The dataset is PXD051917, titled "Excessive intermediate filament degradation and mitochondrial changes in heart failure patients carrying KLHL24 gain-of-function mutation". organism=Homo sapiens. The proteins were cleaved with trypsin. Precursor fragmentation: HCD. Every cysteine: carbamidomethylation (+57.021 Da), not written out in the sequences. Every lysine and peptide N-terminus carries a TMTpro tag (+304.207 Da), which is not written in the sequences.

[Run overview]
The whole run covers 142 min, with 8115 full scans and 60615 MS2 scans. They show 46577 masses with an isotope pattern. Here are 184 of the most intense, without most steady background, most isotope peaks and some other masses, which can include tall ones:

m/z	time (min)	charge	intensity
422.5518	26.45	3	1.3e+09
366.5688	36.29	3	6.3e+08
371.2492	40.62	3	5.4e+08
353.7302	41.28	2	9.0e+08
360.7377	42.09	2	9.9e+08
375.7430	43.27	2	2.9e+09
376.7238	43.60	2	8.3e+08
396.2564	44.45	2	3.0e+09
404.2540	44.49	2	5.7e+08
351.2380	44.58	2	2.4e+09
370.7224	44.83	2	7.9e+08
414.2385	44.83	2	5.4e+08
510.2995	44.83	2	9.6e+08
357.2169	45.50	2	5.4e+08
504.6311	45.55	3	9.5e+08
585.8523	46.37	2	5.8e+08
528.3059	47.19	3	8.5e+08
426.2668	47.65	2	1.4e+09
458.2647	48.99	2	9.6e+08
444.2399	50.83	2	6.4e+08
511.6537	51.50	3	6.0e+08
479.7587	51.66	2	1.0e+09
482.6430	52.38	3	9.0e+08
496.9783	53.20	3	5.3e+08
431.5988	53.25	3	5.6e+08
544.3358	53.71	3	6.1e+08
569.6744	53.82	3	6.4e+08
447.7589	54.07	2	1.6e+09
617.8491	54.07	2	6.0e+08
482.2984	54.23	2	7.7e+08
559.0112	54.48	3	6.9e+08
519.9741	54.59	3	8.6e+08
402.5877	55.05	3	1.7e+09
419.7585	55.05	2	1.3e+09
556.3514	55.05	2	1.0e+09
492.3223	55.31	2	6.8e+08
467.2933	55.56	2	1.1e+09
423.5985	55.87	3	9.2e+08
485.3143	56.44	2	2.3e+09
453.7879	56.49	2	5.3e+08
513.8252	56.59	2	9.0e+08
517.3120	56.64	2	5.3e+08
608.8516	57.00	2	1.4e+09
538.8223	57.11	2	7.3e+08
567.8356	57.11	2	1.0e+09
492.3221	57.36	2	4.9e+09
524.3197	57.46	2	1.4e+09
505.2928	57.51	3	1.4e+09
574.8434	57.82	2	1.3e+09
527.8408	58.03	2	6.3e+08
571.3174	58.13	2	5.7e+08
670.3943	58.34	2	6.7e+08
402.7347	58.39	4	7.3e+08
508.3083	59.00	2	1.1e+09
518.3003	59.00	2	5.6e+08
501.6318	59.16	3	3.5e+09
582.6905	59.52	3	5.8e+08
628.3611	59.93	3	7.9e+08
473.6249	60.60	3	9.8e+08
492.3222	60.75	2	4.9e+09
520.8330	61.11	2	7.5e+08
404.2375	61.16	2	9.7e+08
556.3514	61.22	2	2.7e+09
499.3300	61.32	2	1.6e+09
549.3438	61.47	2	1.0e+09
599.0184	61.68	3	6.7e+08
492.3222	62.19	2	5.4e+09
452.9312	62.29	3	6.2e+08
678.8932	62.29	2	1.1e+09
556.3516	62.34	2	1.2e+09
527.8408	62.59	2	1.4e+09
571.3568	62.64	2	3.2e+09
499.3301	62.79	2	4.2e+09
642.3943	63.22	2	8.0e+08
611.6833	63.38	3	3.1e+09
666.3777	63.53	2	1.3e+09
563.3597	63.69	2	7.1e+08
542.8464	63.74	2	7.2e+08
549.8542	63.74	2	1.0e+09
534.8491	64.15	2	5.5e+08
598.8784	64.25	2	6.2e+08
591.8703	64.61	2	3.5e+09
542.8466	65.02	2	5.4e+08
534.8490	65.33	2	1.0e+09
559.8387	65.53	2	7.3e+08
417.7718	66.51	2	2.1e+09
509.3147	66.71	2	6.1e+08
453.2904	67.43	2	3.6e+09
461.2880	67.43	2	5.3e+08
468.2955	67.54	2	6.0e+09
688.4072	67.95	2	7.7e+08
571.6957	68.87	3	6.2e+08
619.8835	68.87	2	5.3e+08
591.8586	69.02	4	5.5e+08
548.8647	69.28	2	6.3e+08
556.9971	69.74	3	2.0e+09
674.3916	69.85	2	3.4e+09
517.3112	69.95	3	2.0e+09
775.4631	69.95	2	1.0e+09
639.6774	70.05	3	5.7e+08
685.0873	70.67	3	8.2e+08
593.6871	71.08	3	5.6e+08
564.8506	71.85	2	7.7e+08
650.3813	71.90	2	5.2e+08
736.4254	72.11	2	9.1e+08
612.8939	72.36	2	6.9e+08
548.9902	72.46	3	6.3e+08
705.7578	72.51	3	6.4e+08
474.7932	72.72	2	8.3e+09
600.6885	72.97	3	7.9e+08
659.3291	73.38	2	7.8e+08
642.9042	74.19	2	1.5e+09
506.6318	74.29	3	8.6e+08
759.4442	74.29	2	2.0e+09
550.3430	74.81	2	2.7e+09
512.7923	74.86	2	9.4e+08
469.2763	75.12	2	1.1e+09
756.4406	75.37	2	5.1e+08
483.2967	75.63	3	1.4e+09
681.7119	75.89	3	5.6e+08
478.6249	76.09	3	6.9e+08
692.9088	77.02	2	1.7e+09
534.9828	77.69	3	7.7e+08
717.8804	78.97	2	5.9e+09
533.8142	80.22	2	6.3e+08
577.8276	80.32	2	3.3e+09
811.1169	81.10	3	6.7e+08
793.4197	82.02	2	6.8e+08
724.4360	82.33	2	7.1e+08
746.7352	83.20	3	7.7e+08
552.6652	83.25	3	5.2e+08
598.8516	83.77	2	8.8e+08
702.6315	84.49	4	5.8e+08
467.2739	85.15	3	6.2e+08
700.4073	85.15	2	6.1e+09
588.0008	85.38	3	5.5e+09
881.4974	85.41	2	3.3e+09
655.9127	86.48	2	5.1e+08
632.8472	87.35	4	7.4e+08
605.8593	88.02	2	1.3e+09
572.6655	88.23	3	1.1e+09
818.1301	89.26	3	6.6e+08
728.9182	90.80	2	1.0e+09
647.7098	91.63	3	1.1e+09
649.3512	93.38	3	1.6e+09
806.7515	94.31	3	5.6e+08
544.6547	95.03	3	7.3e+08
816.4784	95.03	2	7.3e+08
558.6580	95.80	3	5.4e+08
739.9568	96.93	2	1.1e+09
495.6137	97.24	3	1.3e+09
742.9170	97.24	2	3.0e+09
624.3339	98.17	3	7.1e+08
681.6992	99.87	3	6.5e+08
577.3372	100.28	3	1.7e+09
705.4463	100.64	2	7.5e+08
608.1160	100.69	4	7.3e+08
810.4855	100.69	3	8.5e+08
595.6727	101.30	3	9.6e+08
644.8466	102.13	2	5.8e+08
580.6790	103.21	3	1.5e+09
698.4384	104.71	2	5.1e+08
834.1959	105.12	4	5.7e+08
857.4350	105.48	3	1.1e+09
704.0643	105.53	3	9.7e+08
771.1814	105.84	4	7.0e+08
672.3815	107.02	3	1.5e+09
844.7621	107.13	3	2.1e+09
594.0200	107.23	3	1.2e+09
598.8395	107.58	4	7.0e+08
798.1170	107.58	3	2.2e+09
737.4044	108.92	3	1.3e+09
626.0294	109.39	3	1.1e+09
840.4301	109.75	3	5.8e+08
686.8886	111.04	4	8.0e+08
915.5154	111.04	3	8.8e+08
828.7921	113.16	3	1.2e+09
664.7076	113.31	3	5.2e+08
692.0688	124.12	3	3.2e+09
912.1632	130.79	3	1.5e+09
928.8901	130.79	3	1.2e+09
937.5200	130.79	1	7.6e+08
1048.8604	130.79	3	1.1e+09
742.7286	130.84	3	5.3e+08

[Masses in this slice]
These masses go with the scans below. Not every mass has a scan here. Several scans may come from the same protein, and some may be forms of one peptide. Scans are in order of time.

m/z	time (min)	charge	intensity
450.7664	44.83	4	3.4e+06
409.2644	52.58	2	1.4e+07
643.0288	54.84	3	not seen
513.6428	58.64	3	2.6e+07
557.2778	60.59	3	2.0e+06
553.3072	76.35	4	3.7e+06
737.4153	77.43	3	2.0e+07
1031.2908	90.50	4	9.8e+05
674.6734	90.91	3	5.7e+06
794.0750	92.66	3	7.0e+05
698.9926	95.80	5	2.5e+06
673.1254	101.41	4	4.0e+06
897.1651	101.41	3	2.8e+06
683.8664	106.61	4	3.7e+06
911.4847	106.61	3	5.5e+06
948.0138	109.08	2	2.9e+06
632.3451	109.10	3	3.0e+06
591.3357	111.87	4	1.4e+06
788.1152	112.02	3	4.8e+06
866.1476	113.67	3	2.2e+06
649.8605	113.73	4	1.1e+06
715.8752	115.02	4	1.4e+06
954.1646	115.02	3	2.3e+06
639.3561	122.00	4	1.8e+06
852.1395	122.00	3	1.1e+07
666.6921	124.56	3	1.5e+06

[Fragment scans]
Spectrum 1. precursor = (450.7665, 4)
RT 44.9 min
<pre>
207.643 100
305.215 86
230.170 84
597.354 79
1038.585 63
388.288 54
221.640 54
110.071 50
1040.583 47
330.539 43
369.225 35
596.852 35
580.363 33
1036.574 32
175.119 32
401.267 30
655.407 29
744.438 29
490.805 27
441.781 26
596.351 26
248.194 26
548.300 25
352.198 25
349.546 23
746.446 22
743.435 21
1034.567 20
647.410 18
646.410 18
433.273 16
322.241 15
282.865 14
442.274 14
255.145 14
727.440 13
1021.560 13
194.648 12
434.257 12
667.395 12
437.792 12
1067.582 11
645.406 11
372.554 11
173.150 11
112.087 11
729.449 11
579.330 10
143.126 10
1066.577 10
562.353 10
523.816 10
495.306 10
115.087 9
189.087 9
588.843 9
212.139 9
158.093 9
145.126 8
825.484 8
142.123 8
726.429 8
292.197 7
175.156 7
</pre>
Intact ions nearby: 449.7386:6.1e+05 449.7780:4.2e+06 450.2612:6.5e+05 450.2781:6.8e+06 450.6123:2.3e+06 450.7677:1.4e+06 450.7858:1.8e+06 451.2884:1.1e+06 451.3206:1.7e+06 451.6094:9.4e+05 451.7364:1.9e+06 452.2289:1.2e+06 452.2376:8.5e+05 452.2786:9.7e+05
Annotation: 110.071 (imm H) | 221.640 (b1 2+) | 292.197 (b2 3+) | 305.215 (tag ion) | 330.539 (b3 3+) | 349.546 (b4 3+) | 437.792 (b2 2+) | 442.274 (b1) | 495.306 (b3 2+) | 523.816 (b4 2+) | 562.353 (y2-H2O) | 580.363 (y2) | 667.395 (y3)
Possible peptides: {"HKDGSSEK": "99%"}
Source protein: DNA topoisomerase 1 (TOP1, P11387)

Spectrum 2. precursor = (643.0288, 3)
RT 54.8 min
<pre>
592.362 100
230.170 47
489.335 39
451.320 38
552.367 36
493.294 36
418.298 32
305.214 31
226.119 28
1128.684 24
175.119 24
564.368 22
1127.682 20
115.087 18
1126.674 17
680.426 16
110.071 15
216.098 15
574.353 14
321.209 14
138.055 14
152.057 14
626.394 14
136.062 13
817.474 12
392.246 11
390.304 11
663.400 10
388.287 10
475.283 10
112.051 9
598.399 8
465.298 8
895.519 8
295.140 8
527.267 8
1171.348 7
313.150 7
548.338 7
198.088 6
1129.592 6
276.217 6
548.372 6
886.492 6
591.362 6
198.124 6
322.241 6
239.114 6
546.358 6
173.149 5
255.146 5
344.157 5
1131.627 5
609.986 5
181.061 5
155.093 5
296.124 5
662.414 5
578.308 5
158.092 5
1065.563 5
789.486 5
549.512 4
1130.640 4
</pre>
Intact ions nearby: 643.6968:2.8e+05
Annotation: 295.140 (PQS-H2O internal) | 305.214 (tag ion) | 313.150 (PQS internal) | 344.157 (QSQ internal) | 392.246 (b1) | 451.320 (y1) | 465.298 (a2) | 475.283 (b2-H2O) | 493.294 (b2) | 552.367 (y2) | 564.368 (a3) | 574.353 (b3-H2O) | 592.362 (b3) | 662.414 (y3-H2O) | 663.400 (y3-NH3) | 680.426 (y3) | 817.474 (b5) | 886.492 (b6-H2O) | 895.519 (y5)
Possible peptides: {"STVPQSQSQQTK": "99%"}
Source protein: Pogo transposable element with ZNF domain (POGZ, Q7Z3K3)

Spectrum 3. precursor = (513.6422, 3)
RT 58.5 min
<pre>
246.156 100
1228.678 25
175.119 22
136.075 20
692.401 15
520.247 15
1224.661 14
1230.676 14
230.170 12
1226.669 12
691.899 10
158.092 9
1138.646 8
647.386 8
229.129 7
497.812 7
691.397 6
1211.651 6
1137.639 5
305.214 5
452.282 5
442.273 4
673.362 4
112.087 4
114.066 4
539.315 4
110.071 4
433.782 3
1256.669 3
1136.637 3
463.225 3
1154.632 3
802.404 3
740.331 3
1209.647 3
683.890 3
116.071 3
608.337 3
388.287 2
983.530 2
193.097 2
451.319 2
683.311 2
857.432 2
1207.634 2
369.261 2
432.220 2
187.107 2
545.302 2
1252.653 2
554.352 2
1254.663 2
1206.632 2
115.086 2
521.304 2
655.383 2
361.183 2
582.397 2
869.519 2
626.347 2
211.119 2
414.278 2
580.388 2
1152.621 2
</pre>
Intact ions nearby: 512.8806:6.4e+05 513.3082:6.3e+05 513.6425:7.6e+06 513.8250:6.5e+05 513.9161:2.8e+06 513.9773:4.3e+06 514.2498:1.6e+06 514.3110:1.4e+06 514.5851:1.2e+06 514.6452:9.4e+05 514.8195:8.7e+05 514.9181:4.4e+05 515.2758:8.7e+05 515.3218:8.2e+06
Annotation: 112.087 (imm R-NH3) | 158.092 (y1-NH3) | 175.119 (y1) | 229.129 (y2-NH3) | 246.156 (y2) | 305.214 (tag ion) | 361.183 (y3) | 369.261 (b1 2+) | 432.220 (y4) | 433.782 (b2 2+) | 497.812 (b3 2+) | 545.302 (y5) | 554.352 (b4 2+) | 647.386 (b6 2+) | 673.362 (y6) | 802.404 (y7)
Possible peptides: {"KEQLADAR": "99%"}
Source protein: DNA topoisomerase 1 (TOP1, P11387)
Probable second peptide in the scan: FSSSSGYGGGSSR (3+, m/z 513.92): 463.225 (y5) | 520.247 (y6) | 539.315 (b2) | 626.347 (b3) | 683.311 (y7) | 740.331 (y8) | 857.432 (b6)

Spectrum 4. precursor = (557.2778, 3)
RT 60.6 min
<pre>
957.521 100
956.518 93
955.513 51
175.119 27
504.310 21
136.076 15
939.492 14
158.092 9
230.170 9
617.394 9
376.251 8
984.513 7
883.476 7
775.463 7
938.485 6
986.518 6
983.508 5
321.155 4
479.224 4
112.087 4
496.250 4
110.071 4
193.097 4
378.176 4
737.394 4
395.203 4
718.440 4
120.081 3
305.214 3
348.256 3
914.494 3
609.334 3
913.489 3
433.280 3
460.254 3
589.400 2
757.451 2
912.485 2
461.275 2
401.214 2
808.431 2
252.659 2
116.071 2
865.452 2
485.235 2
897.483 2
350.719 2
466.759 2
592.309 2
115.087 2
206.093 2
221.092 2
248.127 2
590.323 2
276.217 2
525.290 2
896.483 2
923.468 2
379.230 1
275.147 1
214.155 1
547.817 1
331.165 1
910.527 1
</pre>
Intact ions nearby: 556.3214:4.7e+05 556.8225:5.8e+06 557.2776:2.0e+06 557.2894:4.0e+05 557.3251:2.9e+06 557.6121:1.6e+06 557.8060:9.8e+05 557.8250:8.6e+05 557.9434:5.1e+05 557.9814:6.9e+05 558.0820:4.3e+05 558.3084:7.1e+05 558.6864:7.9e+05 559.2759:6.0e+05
Annotation: 110.071 (imm H) | 112.087 (imm R-NH3) | 120.081 (imm F) | 136.076 (imm Y) | 158.092 (y1-NH3) | 175.119 (y1) | 305.214 (tag ion) | 590.323 (b3) | 592.309 (b8-H2O 2+) | 808.431 (b5)
Possible peptides: {"NGNAFQQHYMR": "90%"}
Source protein: Pogo transposable element with ZNF domain (POGZ, Q7Z3K3)

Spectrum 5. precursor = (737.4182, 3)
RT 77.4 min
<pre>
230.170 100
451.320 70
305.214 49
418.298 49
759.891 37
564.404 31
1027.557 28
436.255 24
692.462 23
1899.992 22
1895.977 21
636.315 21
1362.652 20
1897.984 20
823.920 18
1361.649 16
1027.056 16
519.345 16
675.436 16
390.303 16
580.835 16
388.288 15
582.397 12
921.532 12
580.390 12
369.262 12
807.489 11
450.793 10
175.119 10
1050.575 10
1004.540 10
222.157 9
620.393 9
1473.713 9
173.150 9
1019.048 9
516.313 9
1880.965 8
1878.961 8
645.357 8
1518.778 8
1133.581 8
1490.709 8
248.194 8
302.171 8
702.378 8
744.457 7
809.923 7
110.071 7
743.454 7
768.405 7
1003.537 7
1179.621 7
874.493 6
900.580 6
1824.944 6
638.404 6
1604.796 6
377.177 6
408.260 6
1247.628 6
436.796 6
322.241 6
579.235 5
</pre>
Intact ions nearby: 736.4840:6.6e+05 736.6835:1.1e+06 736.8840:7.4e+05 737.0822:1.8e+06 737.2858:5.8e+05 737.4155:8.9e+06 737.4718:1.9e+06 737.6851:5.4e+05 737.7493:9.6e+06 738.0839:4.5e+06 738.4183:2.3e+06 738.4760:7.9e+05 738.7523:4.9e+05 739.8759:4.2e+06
Annotation: 305.214 (tag ion) | 369.262 (b1 2+) | 450.793 (b2 2+) | 451.320 (y1) | 516.313 (b3 2+) | 564.404 (y2) | 580.835 (b4 2+) | 645.357 (b5 2+) | 675.436 (y3-NH3) | 692.462 (y3) | 702.378 (b6 2+) | 759.891 (b7 2+) | 807.489 (y4) | 823.920 (b8 2+) | 900.580 (b2) | 921.532 (y5) | 1050.575 (y6) | 1179.621 (y7) | 1473.713 (y9) | 1518.778 (b7)
Possible peptides: {"KYMEENDQLK": "99%"}
Source protein: B-cell receptor-associated protein 31 (BCAP31, P51572)

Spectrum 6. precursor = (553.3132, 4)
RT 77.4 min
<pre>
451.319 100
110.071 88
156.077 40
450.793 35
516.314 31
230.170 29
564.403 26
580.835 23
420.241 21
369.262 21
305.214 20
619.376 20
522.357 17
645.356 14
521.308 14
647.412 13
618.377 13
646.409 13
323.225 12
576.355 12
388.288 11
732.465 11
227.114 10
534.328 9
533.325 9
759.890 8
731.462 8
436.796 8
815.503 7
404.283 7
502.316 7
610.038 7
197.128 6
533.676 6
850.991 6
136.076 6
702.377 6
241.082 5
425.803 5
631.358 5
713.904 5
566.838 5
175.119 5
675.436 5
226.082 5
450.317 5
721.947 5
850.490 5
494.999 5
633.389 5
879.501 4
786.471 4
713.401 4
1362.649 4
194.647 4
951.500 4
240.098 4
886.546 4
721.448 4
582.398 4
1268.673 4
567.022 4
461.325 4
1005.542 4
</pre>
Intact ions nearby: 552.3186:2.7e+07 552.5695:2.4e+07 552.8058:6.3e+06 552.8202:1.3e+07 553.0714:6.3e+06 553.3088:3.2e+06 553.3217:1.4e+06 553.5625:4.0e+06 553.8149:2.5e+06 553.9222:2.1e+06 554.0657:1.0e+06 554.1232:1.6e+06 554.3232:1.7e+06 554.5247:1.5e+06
Same neutral mass as scan 5, at another charge and at about the same time. Shared peaks include that scan's b2 2+, b3 2+, b4 2+, b5 2+, b6 2+, b7 2+, y1 and y2.
Annotation: 136.076 (imm Y) | 305.214 (tag ion) | 369.262 (b1 2+) | 450.793 (b2 2+) | 451.319 (y1) | 516.314 (b3 2+) | 564.403 (y2) | 580.835 (b4 2+) | 645.356 (b5 2+) | 675.436 (y3-NH3) | 702.377 (b6 2+) | 759.890 (b7 2+)
Possible peptides: {"KYMEENDQLK": "99%"}
Source protein: B-cell receptor-associated protein 31 (BCAP31, P51572)

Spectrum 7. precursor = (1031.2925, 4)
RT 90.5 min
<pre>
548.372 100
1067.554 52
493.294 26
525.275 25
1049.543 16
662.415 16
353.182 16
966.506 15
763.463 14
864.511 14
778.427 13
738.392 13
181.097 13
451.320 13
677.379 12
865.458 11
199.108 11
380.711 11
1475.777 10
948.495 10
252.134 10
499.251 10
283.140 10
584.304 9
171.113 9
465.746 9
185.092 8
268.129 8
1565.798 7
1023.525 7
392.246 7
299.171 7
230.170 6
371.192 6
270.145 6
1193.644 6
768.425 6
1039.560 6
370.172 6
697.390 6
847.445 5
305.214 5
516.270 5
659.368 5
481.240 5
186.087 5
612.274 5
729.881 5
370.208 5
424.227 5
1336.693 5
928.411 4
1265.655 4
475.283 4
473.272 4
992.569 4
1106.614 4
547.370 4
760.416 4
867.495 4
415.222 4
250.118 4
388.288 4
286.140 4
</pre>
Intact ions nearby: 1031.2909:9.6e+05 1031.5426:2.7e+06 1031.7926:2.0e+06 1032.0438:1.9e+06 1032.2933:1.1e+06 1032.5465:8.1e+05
Annotation: 171.113 (LG internal) | 181.097 (TP-H2O internal) | 185.092 (PS internal) | 186.087 (GQ internal) | 199.108 (TP internal) | 252.134 (PTA-H2O internal) | 268.129 (TPS-H2O internal) | 270.145 (PTA internal) | 283.140 (PGQ internal) | 286.140 (TPS internal) | 299.171 (LGQ internal) | 305.214 (tag ion) | 370.172 (QSPG internal) | 370.208 (GQLA internal) | 371.192 (TPTA internal) | 392.246 (b1) | 451.320 (y1) | 475.283 (b2-H2O) | 493.294 (b2) | 499.251 (PTATQ internal) | 548.372 (y2) | 584.304 (PTSLGQ internal) | 612.274 (PGQSNQ internal) | 659.368 (b4-H2O) | 662.415 (y3) | 677.379 (b4) | 729.881 (y11-NH3 2+) | 738.392 (y11 2+) | 760.416 (b5-H2O) | 763.463 (y4) | 778.427 (b5) | 847.445 (b6-H2O) | 864.511 (y5) | 865.458 (b6) | 948.495 (b7-H2O) | 966.506 (b7) | 992.569 (y6) | 1039.560 (a8) | 1049.543 (b8-H2O) | 1067.554 (b8) | 1106.614 (y7) | 1193.644 (y8) | 1265.655 (b10) | 1336.693 (b11) | 1475.777 (y11) | 1565.798 (b13)
Possible peptides: {"STPSTSTTPTATQPTSLGQLAVQSPGQSNQTTNPK": "99%"}
Source protein: Pogo transposable element with ZNF domain (POGZ, Q7Z3K3)

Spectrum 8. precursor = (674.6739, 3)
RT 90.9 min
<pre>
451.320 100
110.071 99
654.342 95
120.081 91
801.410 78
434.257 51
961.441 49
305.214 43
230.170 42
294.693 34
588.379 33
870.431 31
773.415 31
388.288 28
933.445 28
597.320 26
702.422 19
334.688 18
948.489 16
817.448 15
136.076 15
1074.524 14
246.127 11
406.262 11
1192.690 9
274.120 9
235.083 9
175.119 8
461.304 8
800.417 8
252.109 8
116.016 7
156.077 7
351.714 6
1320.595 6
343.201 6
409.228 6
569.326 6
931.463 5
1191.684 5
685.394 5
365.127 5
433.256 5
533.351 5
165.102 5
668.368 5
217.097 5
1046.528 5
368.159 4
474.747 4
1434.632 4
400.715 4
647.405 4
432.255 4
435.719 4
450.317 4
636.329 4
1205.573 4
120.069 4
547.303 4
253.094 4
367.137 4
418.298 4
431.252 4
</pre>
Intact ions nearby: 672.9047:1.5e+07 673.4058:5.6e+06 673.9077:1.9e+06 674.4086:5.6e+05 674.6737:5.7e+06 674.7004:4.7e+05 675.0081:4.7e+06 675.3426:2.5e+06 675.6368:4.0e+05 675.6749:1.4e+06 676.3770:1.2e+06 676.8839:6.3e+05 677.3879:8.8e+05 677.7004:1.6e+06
Annotation: 110.071 (imm H) | 120.081 (imm F) | 136.076 (imm Y) | 246.127 (CI-CO internal) | 252.109 (NH internal) | 274.120 (CI internal) | 294.693 (y2 2+) | 305.214 (tag ion) | 343.201 (y3-NH3 2+) | 351.714 (y3 2+) | 365.127 (GFC internal) | 367.137 (DNH internal) | 368.159 (YGF internal) | 400.715 (y4-NH3 2+) | 406.262 (a1) | 409.228 (y4 2+) | 434.257 (b1) | 451.320 (y1) | 474.747 (y5 2+) | 569.326 (a2) | 588.379 (y2) | 597.320 (b2) | 636.329 (b3-H2O) | 654.342 (b3) | 685.394 (y3-NH3) | 702.422 (y3) | 773.415 (a4) | 800.417 (y4-NH3) | 801.410 (b4) | 817.448 (y4) | 931.463 (y5-NH3) | 933.445 (a5) | 948.489 (y5) | 961.441 (b5) | 1046.528 (a6) | 1074.524 (b6) | 1205.573 (b7) | 1320.595 (b8) | 1434.632 (b9)
Possible peptides: {"EYGFCIMDNHK": "99%"}
Source protein: DNA topoisomerase 1 (TOP1, P11387)

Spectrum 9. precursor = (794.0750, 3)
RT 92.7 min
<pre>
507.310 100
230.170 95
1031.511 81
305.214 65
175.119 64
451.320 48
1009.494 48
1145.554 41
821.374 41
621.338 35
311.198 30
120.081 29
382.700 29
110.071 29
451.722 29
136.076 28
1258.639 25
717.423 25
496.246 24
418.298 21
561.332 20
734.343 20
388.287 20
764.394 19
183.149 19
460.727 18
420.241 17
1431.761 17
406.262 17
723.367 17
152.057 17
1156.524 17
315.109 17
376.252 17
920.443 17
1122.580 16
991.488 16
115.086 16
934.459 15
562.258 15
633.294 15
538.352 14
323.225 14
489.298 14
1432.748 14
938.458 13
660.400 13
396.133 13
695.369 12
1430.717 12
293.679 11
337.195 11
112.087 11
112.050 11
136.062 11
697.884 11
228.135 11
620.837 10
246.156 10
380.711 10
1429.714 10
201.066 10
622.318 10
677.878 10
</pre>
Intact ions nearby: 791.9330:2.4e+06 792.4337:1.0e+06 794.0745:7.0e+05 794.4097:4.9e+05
Annotation: 112.087 (imm R-NH3) | 175.119 (y1) | 305.214 (tag ion) | 406.262 (b1) | 489.298 (b2-H2O) | 507.310 (b2) | 562.258 (y5) | 633.294 (y6) | 734.343 (y7) | 764.394 (b4) | 821.374 (y8) | 920.443 (b6-H2O) | 934.459 (y9) | 938.458 (b6) | 991.488 (b7-H2O) | 1009.494 (b7) | 1031.511 (y10) | 1122.580 (b8) | 1145.554 (y11) | 1258.639 (y12)
Possible peptides: {"TTPCSSAIINPLSTAGNSER": "99%"}
Source protein: Receptor-interacting serine/threonine-protein kinase 2 (RIPK2, O43353)

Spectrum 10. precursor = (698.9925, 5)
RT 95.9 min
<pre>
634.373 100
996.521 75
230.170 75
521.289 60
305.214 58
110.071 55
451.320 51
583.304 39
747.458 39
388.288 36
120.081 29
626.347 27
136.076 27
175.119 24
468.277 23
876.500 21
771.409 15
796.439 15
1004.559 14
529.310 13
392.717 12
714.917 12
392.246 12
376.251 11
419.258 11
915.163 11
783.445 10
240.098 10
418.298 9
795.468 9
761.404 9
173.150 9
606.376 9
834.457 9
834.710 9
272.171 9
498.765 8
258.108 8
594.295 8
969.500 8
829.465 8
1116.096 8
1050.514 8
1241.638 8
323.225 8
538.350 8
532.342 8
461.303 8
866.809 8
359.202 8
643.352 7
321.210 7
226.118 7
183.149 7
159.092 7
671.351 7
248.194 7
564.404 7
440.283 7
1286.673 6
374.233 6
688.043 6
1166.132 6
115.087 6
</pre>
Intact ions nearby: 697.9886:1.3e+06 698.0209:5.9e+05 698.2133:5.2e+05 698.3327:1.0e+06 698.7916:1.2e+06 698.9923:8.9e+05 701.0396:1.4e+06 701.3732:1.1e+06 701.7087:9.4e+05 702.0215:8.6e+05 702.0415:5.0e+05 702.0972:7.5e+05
Annotation: 110.071 (imm H) | 175.119 (y1) | 226.118 (PQ internal) | 240.098 (EQ-H2O internal) | 258.108 (EQ internal) | 272.171 (y2) | 305.214 (tag ion) | 359.202 (y3) | 392.246 (b1) | 498.765 (y9 2+) | 521.289 (b2) | 529.310 (y5) | 606.376 (a3) | 634.373 (b3) | 643.352 (y6) | 688.043 (b12 3+) | 714.917 (y10 2+) | 747.458 (b4) | 771.409 (y7) | 783.445 (y11 2+) | 796.439 (y15 3+) | 829.465 (y16 3+) | 876.500 (b5) | 915.163 (y18 3+) | 996.521 (y9) | 1004.559 (b6)
Possible peptides: {"SELIEQVMKEEHKPQQNGISPR with an M+1 precursor": "99%"}
Source protein: Ubiquitin carboxyl-terminal hydrolase 13 (USP13, Q92995)

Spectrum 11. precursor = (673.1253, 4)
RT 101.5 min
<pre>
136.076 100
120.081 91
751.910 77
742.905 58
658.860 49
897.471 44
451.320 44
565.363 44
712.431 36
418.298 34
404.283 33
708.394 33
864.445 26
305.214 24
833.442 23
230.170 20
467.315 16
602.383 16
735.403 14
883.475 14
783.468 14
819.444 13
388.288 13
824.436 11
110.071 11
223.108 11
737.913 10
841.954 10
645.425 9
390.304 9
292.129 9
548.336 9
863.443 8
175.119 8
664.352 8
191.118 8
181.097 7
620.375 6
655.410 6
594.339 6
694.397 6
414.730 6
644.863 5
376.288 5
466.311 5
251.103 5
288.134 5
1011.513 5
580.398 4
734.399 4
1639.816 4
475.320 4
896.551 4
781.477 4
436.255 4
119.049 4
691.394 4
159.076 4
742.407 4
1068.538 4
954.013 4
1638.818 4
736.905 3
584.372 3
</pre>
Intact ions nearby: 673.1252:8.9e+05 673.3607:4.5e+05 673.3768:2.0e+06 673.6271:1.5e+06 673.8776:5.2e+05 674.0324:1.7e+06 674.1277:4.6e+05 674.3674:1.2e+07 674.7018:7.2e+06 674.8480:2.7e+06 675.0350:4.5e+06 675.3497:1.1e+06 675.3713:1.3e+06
Annotation: 120.081 (imm F) | 136.076 (imm Y) | 223.108 (SY-CO internal) | 251.103 (SY internal) | 292.129 (YQ internal) | 305.214 (tag ion) | 376.288 (a1) | 404.283 (b1) | 451.320 (y1) | 475.320 (b2) | 548.336 (y2-NH3) | 565.363 (y2) | 594.339 (b8 2+) | 658.860 (b9 2+) | 708.394 (b10 2+) | 712.431 (y3) | 742.905 (b11-H2O 2+) | 751.910 (b11 2+) | 783.468 (y4) | 824.436 (b12-H2O 2+) | 833.442 (b12 2+) | 896.551 (y5) | 897.471 (b13 2+) | 954.013 (b14 2+)
Possible peptides: {"VAQGIREEEVSYQLAFNK": "99%"}
Source protein: Exocyst complex component 1 (EXOC1, Q9NV70)

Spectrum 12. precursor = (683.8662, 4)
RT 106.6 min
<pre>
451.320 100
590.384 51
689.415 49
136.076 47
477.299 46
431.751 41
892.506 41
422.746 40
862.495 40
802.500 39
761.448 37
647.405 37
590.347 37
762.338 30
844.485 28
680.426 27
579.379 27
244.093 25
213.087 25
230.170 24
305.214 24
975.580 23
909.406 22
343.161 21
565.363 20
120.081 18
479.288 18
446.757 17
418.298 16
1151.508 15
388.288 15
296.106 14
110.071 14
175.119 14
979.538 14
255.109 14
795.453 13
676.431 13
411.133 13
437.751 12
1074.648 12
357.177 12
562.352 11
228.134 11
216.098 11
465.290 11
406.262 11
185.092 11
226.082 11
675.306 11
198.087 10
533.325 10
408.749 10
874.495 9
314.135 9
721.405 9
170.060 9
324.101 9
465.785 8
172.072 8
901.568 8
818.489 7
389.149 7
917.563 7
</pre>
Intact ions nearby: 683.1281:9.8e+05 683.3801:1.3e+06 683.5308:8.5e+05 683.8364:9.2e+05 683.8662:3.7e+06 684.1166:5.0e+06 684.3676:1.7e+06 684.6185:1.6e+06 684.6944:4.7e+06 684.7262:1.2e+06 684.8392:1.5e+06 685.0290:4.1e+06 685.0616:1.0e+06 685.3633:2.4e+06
Annotation: 136.076 (imm Y) | 172.072 (GN internal) | 185.092 (SP internal) | 198.087 (NT-H2O internal) | 213.087 (PD internal) | 216.098 (NT internal) | 228.134 (VQ internal) | 244.093 (QD internal) | 296.106 (CY-CO internal) | 305.214 (tag ion) | 314.135 (PDT internal) | 324.101 (CY internal) | 343.161 (VQD internal) | 357.177 (QDI internal) | 389.149 (DIC internal) | 406.262 (b1) | 411.133 (CYS internal) | 437.751 (y5-H2O 2+) | 446.757 (y5 2+) | 451.320 (y1) | 477.299 (b2) | 562.352 (y2-NH3) | 579.379 (y2) | 590.384 (b3) | 647.405 (b4) | 680.426 (y3) | 761.448 (b5) | 795.453 (y4) | 844.485 (b6-H2O) | 862.495 (b6) | 874.495 (y5-H2O) | 892.506 (y5) | 975.580 (b7) | 979.538 (y6) | 1074.648 (b8)
Possible peptides: {"TAIGNTLVQDICYSPDTQK": "99%"}
Source protein: Phenazine biosynthesis-like domain-containing protein (PBLD, P30039)

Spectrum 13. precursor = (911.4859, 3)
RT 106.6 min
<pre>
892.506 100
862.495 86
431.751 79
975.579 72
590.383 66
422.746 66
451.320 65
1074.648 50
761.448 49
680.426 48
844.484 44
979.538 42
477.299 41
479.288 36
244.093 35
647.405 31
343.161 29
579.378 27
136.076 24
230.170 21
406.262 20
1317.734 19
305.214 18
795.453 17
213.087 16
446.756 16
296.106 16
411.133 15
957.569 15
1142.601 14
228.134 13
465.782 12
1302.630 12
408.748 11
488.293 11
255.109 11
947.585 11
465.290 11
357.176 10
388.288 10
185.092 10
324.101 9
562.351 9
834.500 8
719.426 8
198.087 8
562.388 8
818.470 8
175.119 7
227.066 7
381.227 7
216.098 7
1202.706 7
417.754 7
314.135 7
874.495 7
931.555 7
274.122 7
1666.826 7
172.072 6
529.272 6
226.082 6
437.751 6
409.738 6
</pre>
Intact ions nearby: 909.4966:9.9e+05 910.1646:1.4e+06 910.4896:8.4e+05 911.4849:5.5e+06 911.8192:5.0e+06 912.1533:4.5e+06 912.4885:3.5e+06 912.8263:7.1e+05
Same neutral mass as scan 12, in a different charge state and at about the same time. Shared peaks include that scan's b8, y1, y2, y3, y4, y5, y5 2+ and y6.
Annotation: 136.076 (imm Y) | 172.072 (GN internal) | 185.092 (SP internal) | 198.087 (NT-H2O internal) | 213.087 (PD internal) | 216.098 (NT internal) | 228.134 (VQ internal) | 244.093 (QD internal) | 274.122 (IC internal) | 296.106 (CY-CO internal) | 305.214 (tag ion) | 314.135 (PDT internal) | 324.101 (CY internal) | 343.161 (VQD internal) | 357.176 (QDI internal) | 406.262 (b1) | 411.133 (CYS internal) | 437.751 (y5-H2O 2+) | 446.756 (y5 2+) | 451.320 (y1) | 477.299 (b2) | 562.351 (y2-NH3) | 562.388 (a3) | 579.378 (y2) | 590.383 (b3) | 647.405 (b4) | 680.426 (y3) | 761.448 (b5) | 795.453 (y4) | 834.500 (a6) | 844.484 (b6-H2O) | 862.495 (b6) | 874.495 (y5-H2O) | 892.506 (y5) | 947.585 (a7) | 957.569 (b7-H2O) | 975.579 (b7) | 979.538 (y6) | 1074.648 (b8) | 1142.601 (y7) | 1202.706 (b9) | 1302.630 (y8) | 1317.734 (b10)
Possible peptides: {"TAIGNTLVQDICYSPDTQK": "99%"}
Source protein: Phenazine biosynthesis-like domain-containing protein (PBLD, P30039)

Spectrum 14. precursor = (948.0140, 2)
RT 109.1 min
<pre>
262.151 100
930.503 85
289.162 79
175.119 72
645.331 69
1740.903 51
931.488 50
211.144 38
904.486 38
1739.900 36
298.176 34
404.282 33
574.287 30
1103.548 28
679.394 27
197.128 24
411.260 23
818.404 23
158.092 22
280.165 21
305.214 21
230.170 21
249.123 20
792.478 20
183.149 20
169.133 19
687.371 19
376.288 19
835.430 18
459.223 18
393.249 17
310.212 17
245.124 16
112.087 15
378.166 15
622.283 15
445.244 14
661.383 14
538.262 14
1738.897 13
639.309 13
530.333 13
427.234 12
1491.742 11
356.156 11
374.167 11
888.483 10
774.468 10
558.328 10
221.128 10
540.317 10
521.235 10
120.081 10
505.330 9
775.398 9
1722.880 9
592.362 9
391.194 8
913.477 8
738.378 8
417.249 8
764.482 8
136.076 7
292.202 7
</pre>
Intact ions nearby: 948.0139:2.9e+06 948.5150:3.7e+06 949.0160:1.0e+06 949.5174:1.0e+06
Annotation: 112.087 (imm R-NH3) | 120.081 (imm F) | 158.092 (y1-NH3) | 175.119 (y1) | 280.165 (SIP-H2O internal) | 289.162 (y3) | 298.176 (SIP internal) | 305.214 (tag ion) | 310.212 (IPV internal) | 376.288 (a1) | 404.282 (b1) | 459.223 (PVFD internal) | 505.330 (b2) | 592.362 (b3) | 645.331 (y6) | 661.383 (b4-H2O) | 679.394 (b4) | 764.482 (a5) | 774.468 (b5-H2O) | 792.478 (b5) | 1103.548 (y10) | 1491.742 (y14)
Possible peptides: {"VTSSIPVFDLQDGGR": "99%"}
Source protein: Pogo transposable element with ZNF domain (POGZ, Q7Z3K3)

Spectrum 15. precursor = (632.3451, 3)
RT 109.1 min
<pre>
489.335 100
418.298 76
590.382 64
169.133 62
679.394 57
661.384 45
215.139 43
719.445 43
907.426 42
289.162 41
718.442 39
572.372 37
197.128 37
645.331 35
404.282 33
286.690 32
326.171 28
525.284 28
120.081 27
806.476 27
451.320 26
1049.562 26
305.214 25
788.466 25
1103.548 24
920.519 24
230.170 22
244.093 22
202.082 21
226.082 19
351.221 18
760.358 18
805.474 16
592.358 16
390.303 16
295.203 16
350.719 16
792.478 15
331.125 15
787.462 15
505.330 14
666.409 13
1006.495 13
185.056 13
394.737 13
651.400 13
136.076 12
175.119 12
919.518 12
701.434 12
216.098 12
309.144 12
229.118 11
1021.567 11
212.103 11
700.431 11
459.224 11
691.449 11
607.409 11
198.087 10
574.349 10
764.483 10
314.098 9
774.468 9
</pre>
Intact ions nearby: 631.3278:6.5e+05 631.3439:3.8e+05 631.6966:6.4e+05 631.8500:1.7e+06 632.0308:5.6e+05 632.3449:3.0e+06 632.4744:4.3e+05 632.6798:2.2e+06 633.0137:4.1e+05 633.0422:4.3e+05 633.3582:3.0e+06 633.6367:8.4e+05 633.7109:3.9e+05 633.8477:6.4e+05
Same neutral mass as scan 14, in a different charge state and at about the same time. The peaks in common include scan 14's b2, b3, b4, b5, y1, y3, y6 and y10.
Annotation: 120.081 (imm F) | 175.119 (y1) | 289.162 (y3) | 305.214 (tag ion) | 404.282 (b1) | 459.224 (PVFD internal) | 505.330 (b2) | 574.349 (b3-H2O) | 592.358 (b3) | 645.331 (y6) | 651.400 (a4) | 661.384 (b4-H2O) | 679.394 (b4) | 760.358 (y7) | 764.483 (a5) | 774.468 (b5-H2O) | 792.478 (b5) | 907.426 (y8) | 1006.495 (y9) | 1103.548 (y10)
Possible peptides: {"VTSSIPVFDLQDGGR": "99%"}
Source protein: Pogo transposable element with ZNF domain (POGZ, Q7Z3K3)

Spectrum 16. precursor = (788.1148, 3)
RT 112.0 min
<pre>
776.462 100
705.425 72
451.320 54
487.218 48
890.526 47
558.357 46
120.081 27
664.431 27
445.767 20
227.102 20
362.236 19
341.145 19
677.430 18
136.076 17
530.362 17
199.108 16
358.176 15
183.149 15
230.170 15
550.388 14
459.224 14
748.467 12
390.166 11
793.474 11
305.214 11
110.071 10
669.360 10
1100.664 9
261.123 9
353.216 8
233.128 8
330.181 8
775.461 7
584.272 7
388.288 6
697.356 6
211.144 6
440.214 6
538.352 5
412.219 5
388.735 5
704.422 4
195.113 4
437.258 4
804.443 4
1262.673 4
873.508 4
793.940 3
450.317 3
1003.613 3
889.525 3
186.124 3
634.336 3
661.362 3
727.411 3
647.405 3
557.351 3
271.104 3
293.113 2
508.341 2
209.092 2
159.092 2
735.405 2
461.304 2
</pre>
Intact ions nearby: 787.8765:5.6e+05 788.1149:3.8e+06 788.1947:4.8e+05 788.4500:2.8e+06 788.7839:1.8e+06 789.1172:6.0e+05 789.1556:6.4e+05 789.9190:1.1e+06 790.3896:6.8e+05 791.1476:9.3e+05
Annotation: 120.081 (imm F) | 136.076 (imm Y) | 183.149 (PL-CO internal) | 195.113 (PP internal) | 199.108 (EP-CO internal) | 209.092 (EP-H2O internal) | 211.144 (PL internal) | 227.102 (EP internal) | 233.128 (PY-CO internal) | 261.123 (PY internal) | 293.113 (YE internal) | 305.214 (tag ion) | 341.145 (PEN internal) | 358.176 (PPY internal) | 362.236 (b1) | 390.166 (PYE internal) | 437.258 (y5-NH3 2+) | 440.214 (PENV internal) | 445.767 (y5 2+) | 451.320 (y1) | 487.218 (PPYE internal) | 530.362 (a3) | 550.388 (y2) | 558.357 (b3) | 584.272 (PPYEP internal) | 647.405 (y3-NH3) | 664.431 (y3) | 677.430 (a4) | 697.356 (PPYEPL internal) | 705.425 (b4) | 748.467 (a5) | 775.461 (y4-H2O) | 776.462 (b5) | 793.474 (y4) | 793.940 (y11 2+) | 873.508 (b6) | 890.526 (y5) | 1003.613 (y6) | 1100.664 (y7) | 1262.673 (b9)
Possible peptides: {"GPVFAPPYEPLPENVK": "99%"}
Source protein: DNA topoisomerase 1 (TOP1, P11387)

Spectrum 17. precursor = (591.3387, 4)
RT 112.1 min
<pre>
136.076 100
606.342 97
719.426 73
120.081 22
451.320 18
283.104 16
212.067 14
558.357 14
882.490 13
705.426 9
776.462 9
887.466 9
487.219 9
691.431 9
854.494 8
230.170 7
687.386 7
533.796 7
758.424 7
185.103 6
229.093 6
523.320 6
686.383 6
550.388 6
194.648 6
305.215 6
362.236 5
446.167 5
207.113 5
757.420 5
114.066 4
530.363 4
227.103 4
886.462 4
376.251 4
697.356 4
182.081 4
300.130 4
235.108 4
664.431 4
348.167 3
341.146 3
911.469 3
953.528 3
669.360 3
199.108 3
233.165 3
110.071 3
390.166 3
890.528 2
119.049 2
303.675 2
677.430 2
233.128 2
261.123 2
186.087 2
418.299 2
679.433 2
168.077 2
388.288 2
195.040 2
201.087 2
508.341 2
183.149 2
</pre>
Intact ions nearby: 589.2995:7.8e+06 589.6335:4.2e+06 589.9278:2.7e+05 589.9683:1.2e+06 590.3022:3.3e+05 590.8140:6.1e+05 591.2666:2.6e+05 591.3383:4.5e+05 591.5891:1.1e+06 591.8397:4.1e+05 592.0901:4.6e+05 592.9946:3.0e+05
Same neutral mass as scan 16, at another charge and at about the same time. Recurring here: scan 16's b1, b3, b4, b5, y1, y2, y3 and y5.
Annotation: 120.081 (imm F) | 136.076 (imm Y) | 199.108 (EP-CO internal) | 227.103 (EP internal) | 233.128 (PY-CO internal) | 261.123 (PY internal) | 305.215 (tag ion) | 341.146 (PEN internal) | 362.236 (b1) | 390.166 (PYE internal) | 451.320 (y1) | 487.219 (PPYE internal) | 530.363 (a3) | 550.388 (y2) | 558.357 (b3) | 664.431 (y3) | 677.430 (a4) | 697.356 (PPYEPL internal) | 705.426 (b4) | 776.462 (b5) | 890.528 (y5)
Possible peptides: {"GPVFAPPYEPLPENVK": "99%"}
Source protein: DNA topoisomerase 1 (TOP1, P11387)

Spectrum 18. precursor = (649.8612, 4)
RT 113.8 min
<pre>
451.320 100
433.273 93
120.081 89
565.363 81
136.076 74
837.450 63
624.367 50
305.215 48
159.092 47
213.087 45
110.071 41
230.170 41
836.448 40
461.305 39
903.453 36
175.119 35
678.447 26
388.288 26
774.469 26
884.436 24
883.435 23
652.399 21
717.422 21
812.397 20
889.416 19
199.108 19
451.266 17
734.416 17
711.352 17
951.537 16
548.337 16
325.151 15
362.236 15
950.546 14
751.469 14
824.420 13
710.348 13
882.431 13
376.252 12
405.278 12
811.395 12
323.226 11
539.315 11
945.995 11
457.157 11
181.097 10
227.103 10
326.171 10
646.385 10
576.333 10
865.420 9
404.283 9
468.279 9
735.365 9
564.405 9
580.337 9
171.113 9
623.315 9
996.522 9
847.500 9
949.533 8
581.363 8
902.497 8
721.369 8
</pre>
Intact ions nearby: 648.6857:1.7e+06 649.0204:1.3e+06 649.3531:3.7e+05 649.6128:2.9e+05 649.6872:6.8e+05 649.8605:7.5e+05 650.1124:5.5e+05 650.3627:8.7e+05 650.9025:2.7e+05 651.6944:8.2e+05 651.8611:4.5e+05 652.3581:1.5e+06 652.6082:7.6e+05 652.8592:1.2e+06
Annotation: 120.081 (imm F) | 305.215 (tag ion) | 405.278 (a1) | 433.273 (b1) | 451.320 (y1) | 457.157 (PEDD internal) | 548.337 (y2-NH3) | 565.363 (y2) | 678.447 (y3) | 824.420 (b11 2+) | 889.416 (b5) | 903.453 (b13 2+)
Possible peptides: {"QPEDDLFDRLNTGILNK": "90%"}
Source protein: DNA topoisomerase 1 (TOP1, P11387)
Probable second peptide in the scan: GVYPDLLATSGDYLR (3+, m/z 648.69): 175.119 (y1) | 451.266 (y3) | 461.305 (b2) | 623.315 (y5) | 624.367 (b3) | 710.348 (y6) | 811.395 (y7) | 836.448 (b5) | 882.431 (y8) | 949.533 (b6)

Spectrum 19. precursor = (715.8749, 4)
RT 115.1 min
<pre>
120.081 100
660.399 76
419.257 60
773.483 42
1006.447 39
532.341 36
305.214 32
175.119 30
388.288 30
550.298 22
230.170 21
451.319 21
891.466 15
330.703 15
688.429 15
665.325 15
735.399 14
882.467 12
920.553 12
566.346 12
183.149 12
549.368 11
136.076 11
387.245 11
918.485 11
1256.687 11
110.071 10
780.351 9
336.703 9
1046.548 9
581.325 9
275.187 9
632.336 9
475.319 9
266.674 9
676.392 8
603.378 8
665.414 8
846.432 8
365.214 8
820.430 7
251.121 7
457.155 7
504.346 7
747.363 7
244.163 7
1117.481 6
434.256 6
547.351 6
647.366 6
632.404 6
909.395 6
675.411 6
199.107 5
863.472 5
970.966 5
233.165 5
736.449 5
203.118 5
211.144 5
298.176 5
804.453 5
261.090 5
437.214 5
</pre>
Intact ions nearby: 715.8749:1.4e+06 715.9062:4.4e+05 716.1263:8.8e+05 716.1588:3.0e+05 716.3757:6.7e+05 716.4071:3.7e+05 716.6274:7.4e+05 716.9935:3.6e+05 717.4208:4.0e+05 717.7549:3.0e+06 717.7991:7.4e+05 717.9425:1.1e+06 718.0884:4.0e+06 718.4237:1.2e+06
Annotation: 120.081 (imm F) | 175.119 (y1) | 261.090 (ME internal) | 305.214 (tag ion) | 419.257 (b1) | 437.214 (y3) | 457.155 (PEDD internal) | 504.346 (a2) | 532.341 (b2) | 547.351 (NK internal) | 550.298 (y4) | 632.404 (a3) | 660.399 (b3) | 665.325 (y5) | 675.411 (NKQ internal) | 676.392 (ENK internal) | 773.483 (b4) | 780.351 (y6) | 804.453 (ENKQ internal) | 909.395 (y7) | 920.553 (b5) | 970.966 (y13 2+) | 1006.447 (y8) | 1117.481 (y9-NH3)
Possible peptides: {"NLQLFMENKQPEDDLFDR": "99%"}
Source protein: DNA topoisomerase 1 (TOP1, P11387)
Probable second peptide in the scan: EFPGFLENQKDPLAVDK (4+, m/z 715.66): 451.319 (y1) | 566.346 (y2) | 581.325 (b2) | 665.414 (y3) | 735.399 (b4) | 736.449 (y4) | 882.467 (b5)

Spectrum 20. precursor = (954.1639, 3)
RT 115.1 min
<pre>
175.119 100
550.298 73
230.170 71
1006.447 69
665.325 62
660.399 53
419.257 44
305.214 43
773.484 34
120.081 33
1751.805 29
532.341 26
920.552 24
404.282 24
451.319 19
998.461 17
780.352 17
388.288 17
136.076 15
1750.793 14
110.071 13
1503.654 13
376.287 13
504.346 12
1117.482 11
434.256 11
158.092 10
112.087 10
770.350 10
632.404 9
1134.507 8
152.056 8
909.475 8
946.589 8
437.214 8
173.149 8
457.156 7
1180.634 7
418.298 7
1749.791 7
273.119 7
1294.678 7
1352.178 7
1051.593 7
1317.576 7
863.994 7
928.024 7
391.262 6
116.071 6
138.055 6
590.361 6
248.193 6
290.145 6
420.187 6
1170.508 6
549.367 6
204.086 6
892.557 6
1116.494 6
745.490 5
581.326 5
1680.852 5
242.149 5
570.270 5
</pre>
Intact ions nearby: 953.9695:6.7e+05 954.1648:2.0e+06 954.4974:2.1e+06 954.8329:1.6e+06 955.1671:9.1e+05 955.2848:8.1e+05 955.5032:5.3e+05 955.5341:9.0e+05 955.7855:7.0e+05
The same neutral mass as scan 19, in a different charge state and at about the same time. The peaks in common include scan 19's b4, b5, y1, y3, y4, y5, y6 and y8.
Annotation: 112.087 (imm R-NH3) | 120.081 (imm F) | 158.092 (y1-NH3) | 175.119 (y1) | 242.149 (LQ internal) | 273.119 (y2-NH3) | 290.145 (y2) | 305.214 (tag ion) | 391.262 (a1) | 419.257 (b1) | 420.187 (y3-NH3) | 437.214 (y3) | 457.156 (PEDD internal) | 504.346 (a2) | 532.341 (b2) | 550.298 (y4) | 632.404 (a3) | 660.399 (b3) | 665.325 (y5) | 745.490 (a4) | 773.484 (b4) | 780.352 (y6) | 863.994 (b9 2+) | 892.557 (a5) | 920.552 (b5) | 928.024 (b10 2+) | 1006.447 (y8) | 1051.593 (b6) | 1116.494 (y9-H2O) | 1117.482 (y9-NH3) | 1134.507 (y9) | 1180.634 (b7) | 1294.678 (b8) | 1680.852 (y11)
Possible peptides: {"NLQLFMENKQPEDDLFDR": "99%"}
Source protein: DNA topoisomerase 1 (TOP1, P11387)

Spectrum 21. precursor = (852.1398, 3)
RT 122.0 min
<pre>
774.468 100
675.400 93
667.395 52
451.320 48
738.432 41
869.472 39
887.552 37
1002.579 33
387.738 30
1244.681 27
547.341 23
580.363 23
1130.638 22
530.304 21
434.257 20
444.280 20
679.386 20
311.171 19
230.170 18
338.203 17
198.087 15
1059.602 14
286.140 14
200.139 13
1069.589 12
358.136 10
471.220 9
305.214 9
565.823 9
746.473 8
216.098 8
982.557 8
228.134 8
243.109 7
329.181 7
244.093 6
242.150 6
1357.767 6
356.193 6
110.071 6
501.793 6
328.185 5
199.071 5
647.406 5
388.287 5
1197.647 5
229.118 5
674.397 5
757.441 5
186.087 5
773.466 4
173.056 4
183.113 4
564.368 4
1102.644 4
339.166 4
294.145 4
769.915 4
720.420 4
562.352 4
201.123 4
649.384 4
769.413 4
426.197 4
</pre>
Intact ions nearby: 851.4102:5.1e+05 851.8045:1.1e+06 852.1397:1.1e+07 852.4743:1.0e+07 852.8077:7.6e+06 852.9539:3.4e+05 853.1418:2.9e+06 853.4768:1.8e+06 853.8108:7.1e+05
Annotation: 173.056 (DG internal) | 183.113 (SI-H2O internal) | 186.087 (AN internal) | 198.087 (QS-H2O internal) | 200.139 (QV-CO internal) | 201.123 (SI internal) | 216.098 (QS internal) | 228.134 (QV internal) | 229.118 (LD internal) | 242.150 (LQ internal) | 243.109 (GAN internal) | 244.093 (DGA internal) | 286.140 (LDG internal) | 305.214 (tag ion) | 311.171 (IQS-H2O internal) | 328.185 (VLD internal) | 329.181 (IQS internal) | 356.193 (NIQ internal) | 358.136 (DGAN internal) | 434.257 (b1) | 451.320 (y1) | 547.341 (b2) | 562.352 (y2-H2O) | 580.363 (y2) | 647.406 (a3) | 649.384 (y3-H2O) | 667.395 (y3) | 675.400 (b3) | 720.420 (y4-H2O) | 738.432 (y4) | 746.473 (a4) | 757.441 (b4-NH3) | 774.468 (b4) | 869.472 (y5) | 887.552 (b5) | 982.557 (y6) | 1002.579 (b6) | 1059.602 (b7) | 1069.589 (y7) | 1102.644 (a8) | 1130.638 (b8) | 1197.647 (y8) | 1244.681 (b9) | 1357.767 (b10)
Possible peptides: {"ELQVLDGANIQSIMASEK": "99%"}
Source protein: Exocyst complex component 1 (EXOC1, Q9NV70)

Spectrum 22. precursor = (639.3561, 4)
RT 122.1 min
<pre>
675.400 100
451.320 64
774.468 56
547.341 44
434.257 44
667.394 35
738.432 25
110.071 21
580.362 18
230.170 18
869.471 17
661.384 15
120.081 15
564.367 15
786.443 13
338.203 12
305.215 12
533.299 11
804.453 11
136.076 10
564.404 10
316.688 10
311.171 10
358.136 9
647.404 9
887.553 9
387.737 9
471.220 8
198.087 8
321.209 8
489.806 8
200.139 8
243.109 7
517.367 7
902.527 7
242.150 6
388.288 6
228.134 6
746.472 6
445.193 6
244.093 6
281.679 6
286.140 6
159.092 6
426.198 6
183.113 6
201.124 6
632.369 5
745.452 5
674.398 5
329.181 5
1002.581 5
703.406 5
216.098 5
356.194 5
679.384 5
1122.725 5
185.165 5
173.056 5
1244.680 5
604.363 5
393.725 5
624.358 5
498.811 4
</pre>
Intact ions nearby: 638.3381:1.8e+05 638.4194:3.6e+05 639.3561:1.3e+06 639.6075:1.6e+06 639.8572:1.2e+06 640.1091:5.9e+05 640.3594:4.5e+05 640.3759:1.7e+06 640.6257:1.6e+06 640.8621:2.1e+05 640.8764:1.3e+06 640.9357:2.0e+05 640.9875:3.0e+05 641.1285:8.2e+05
The same neutral mass as scan 21, at another charge and at about the same time. The peaks in common include that scan's b5, b6, b9, y1, y2, y3, y4 and y5.
Annotation: 173.056 (DG internal) | 183.113 (SI-H2O internal) | 198.087 (QS-H2O internal) | 200.139 (QV-CO internal) | 201.124 (SI internal) | 216.098 (QS internal) | 228.134 (QV internal) | 242.150 (LQ internal) | 243.109 (GAN internal) | 244.093 (DGA internal) | 281.679 (y2-H2O 2+) | 286.140 (LDG internal) | 305.215 (tag ion) | 311.171 (IQS-H2O internal) | 329.181 (IQS internal) | 356.194 (NIQ internal) | 358.136 (DGAN internal) | 434.257 (b1) | 451.320 (y1) | 547.341 (b2) | 580.362 (y2) | 647.404 (a3) | 667.394 (y3) | 675.400 (b3) | 738.432 (y4) | 746.472 (a4) | 774.468 (b4) | 869.471 (y5) | 887.553 (b5) | 1002.581 (b6) | 1244.680 (b9)
Possible peptides: {"ELQVLDGANIQSIMASEK": "99%"}
Source protein: Exocyst complex component 1 (EXOC1, Q9NV70)

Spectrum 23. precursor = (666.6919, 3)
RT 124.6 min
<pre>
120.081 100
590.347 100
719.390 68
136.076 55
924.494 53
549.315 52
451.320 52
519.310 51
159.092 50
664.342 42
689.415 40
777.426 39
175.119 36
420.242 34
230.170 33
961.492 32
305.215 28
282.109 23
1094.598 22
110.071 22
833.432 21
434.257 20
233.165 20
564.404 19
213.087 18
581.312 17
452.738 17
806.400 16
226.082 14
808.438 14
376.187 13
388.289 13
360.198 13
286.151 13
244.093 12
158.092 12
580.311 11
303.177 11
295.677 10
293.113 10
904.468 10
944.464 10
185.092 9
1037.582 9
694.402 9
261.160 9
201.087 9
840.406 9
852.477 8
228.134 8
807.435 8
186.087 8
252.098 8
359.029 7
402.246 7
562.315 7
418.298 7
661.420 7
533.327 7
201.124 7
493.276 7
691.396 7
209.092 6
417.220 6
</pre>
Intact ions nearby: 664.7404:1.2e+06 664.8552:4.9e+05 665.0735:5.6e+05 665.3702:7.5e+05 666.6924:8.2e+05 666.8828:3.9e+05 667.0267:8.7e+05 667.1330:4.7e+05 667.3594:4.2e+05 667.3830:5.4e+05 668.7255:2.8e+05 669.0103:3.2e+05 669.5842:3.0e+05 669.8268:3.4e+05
Annotation: 120.081 (imm F) | 158.092 (y1-NH3) | 175.119 (y1) | 186.087 (NA internal) | 201.087 (AE internal) | 226.082 (EN-H2O internal) | 228.134 (VQ internal) | 233.165 (LF-CO internal) | 244.093 (EN internal) | 261.160 (LF internal) | 286.151 (y2-NH3) | 303.177 (y2) | 305.215 (tag ion) | 376.187 (FID internal) | 402.246 (y3) | 420.242 (b1) | 519.310 (b2) | 549.315 (y4) | 590.347 (b3) | 664.342 (y5) | 691.396 (a4) | 719.390 (b4) | 777.426 (y6) | 833.432 (b5) | 904.468 (b6) | 924.494 (y7) | 944.464 (b7-NH3) | 961.492 (b7) | 1037.582 (y8) | 1094.598 (y9)
Possible peptides: {"DVAENAGLFIDFVQR": "99%"}
Source protein: Pogo transposable element with ZNF domain (POGZ, Q7Z3K3)

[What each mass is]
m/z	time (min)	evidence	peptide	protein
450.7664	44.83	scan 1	HKDGSSEK	TOP1
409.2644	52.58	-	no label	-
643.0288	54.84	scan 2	STVPQSQSQQTK	POGZ
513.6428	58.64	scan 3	KEQLADAR	TOP1
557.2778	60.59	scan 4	NGNAFQQHYMR	POGZ
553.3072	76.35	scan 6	KYMEENDQLK	BCAP31
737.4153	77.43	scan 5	KYMEENDQLK	BCAP31
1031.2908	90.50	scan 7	STPSTSTTPTATQPTSLGQLAVQSPGQSNQTTNPK	POGZ
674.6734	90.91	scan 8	EYGFCIMDNHK	TOP1
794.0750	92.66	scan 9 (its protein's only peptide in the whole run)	TTPCSSAIINPLSTAGNSER	RIPK2 (rests on one peptide)
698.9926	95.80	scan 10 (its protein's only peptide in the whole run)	SELIEQVMKEEHKPQQNGISPR with an M+1 precursor	USP13 (rests on one peptide)
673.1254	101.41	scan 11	VAQGIREEEVSYQLAFNK	EXOC1
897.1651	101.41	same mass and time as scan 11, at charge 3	VAQGIREEEVSYQLAFNK	EXOC1
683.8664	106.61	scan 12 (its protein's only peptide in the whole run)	TAIGNTLVQDICYSPDTQK	PBLD (rests on one peptide)
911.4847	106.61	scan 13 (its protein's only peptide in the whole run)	TAIGNTLVQDICYSPDTQK	PBLD (rests on one peptide)
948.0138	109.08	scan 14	VTSSIPVFDLQDGGR	POGZ
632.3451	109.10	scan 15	VTSSIPVFDLQDGGR	POGZ
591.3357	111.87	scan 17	GPVFAPPYEPLPENVK	TOP1
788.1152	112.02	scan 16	GPVFAPPYEPLPENVK	TOP1
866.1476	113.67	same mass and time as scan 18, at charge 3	QPEDDLFDRLNTGILNK	TOP1
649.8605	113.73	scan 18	QPEDDLFDRLNTGILNK	TOP1
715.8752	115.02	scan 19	NLQLFMENKQPEDDLFDR	TOP1
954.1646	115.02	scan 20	NLQLFMENKQPEDDLFDR	TOP1
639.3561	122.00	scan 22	ELQVLDGANIQSIMASEK	EXOC1
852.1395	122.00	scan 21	ELQVLDGANIQSIMASEK	EXOC1
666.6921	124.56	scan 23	DVAENAGLFIDFVQR	POGZ

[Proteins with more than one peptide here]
- Scans 1, 3, 8, 16, 17, 18, 19 and 20: 6 peptides of DNA topoisomerase 1 (TOP1, P11387). These scans cover residues 69-76, 224-239, 337-347, 550-575 and 655-662 of its 765 residues.
- Scans 2, 4, 7, 14, 15 and 23: 5 peptides of Pogo transposable element with ZNF domain (POGZ, Q7Z3K3). These scans cover residues 239-285, 360-374, 630-640 and 1096-1110 of its 1410 residues.
- Scans 11, 21 and 22: 2 peptides of Exocyst complex component 1 (EXOC1, Q9NV70). These scans cover residues 195-212 and 789-806 of its 894 residues.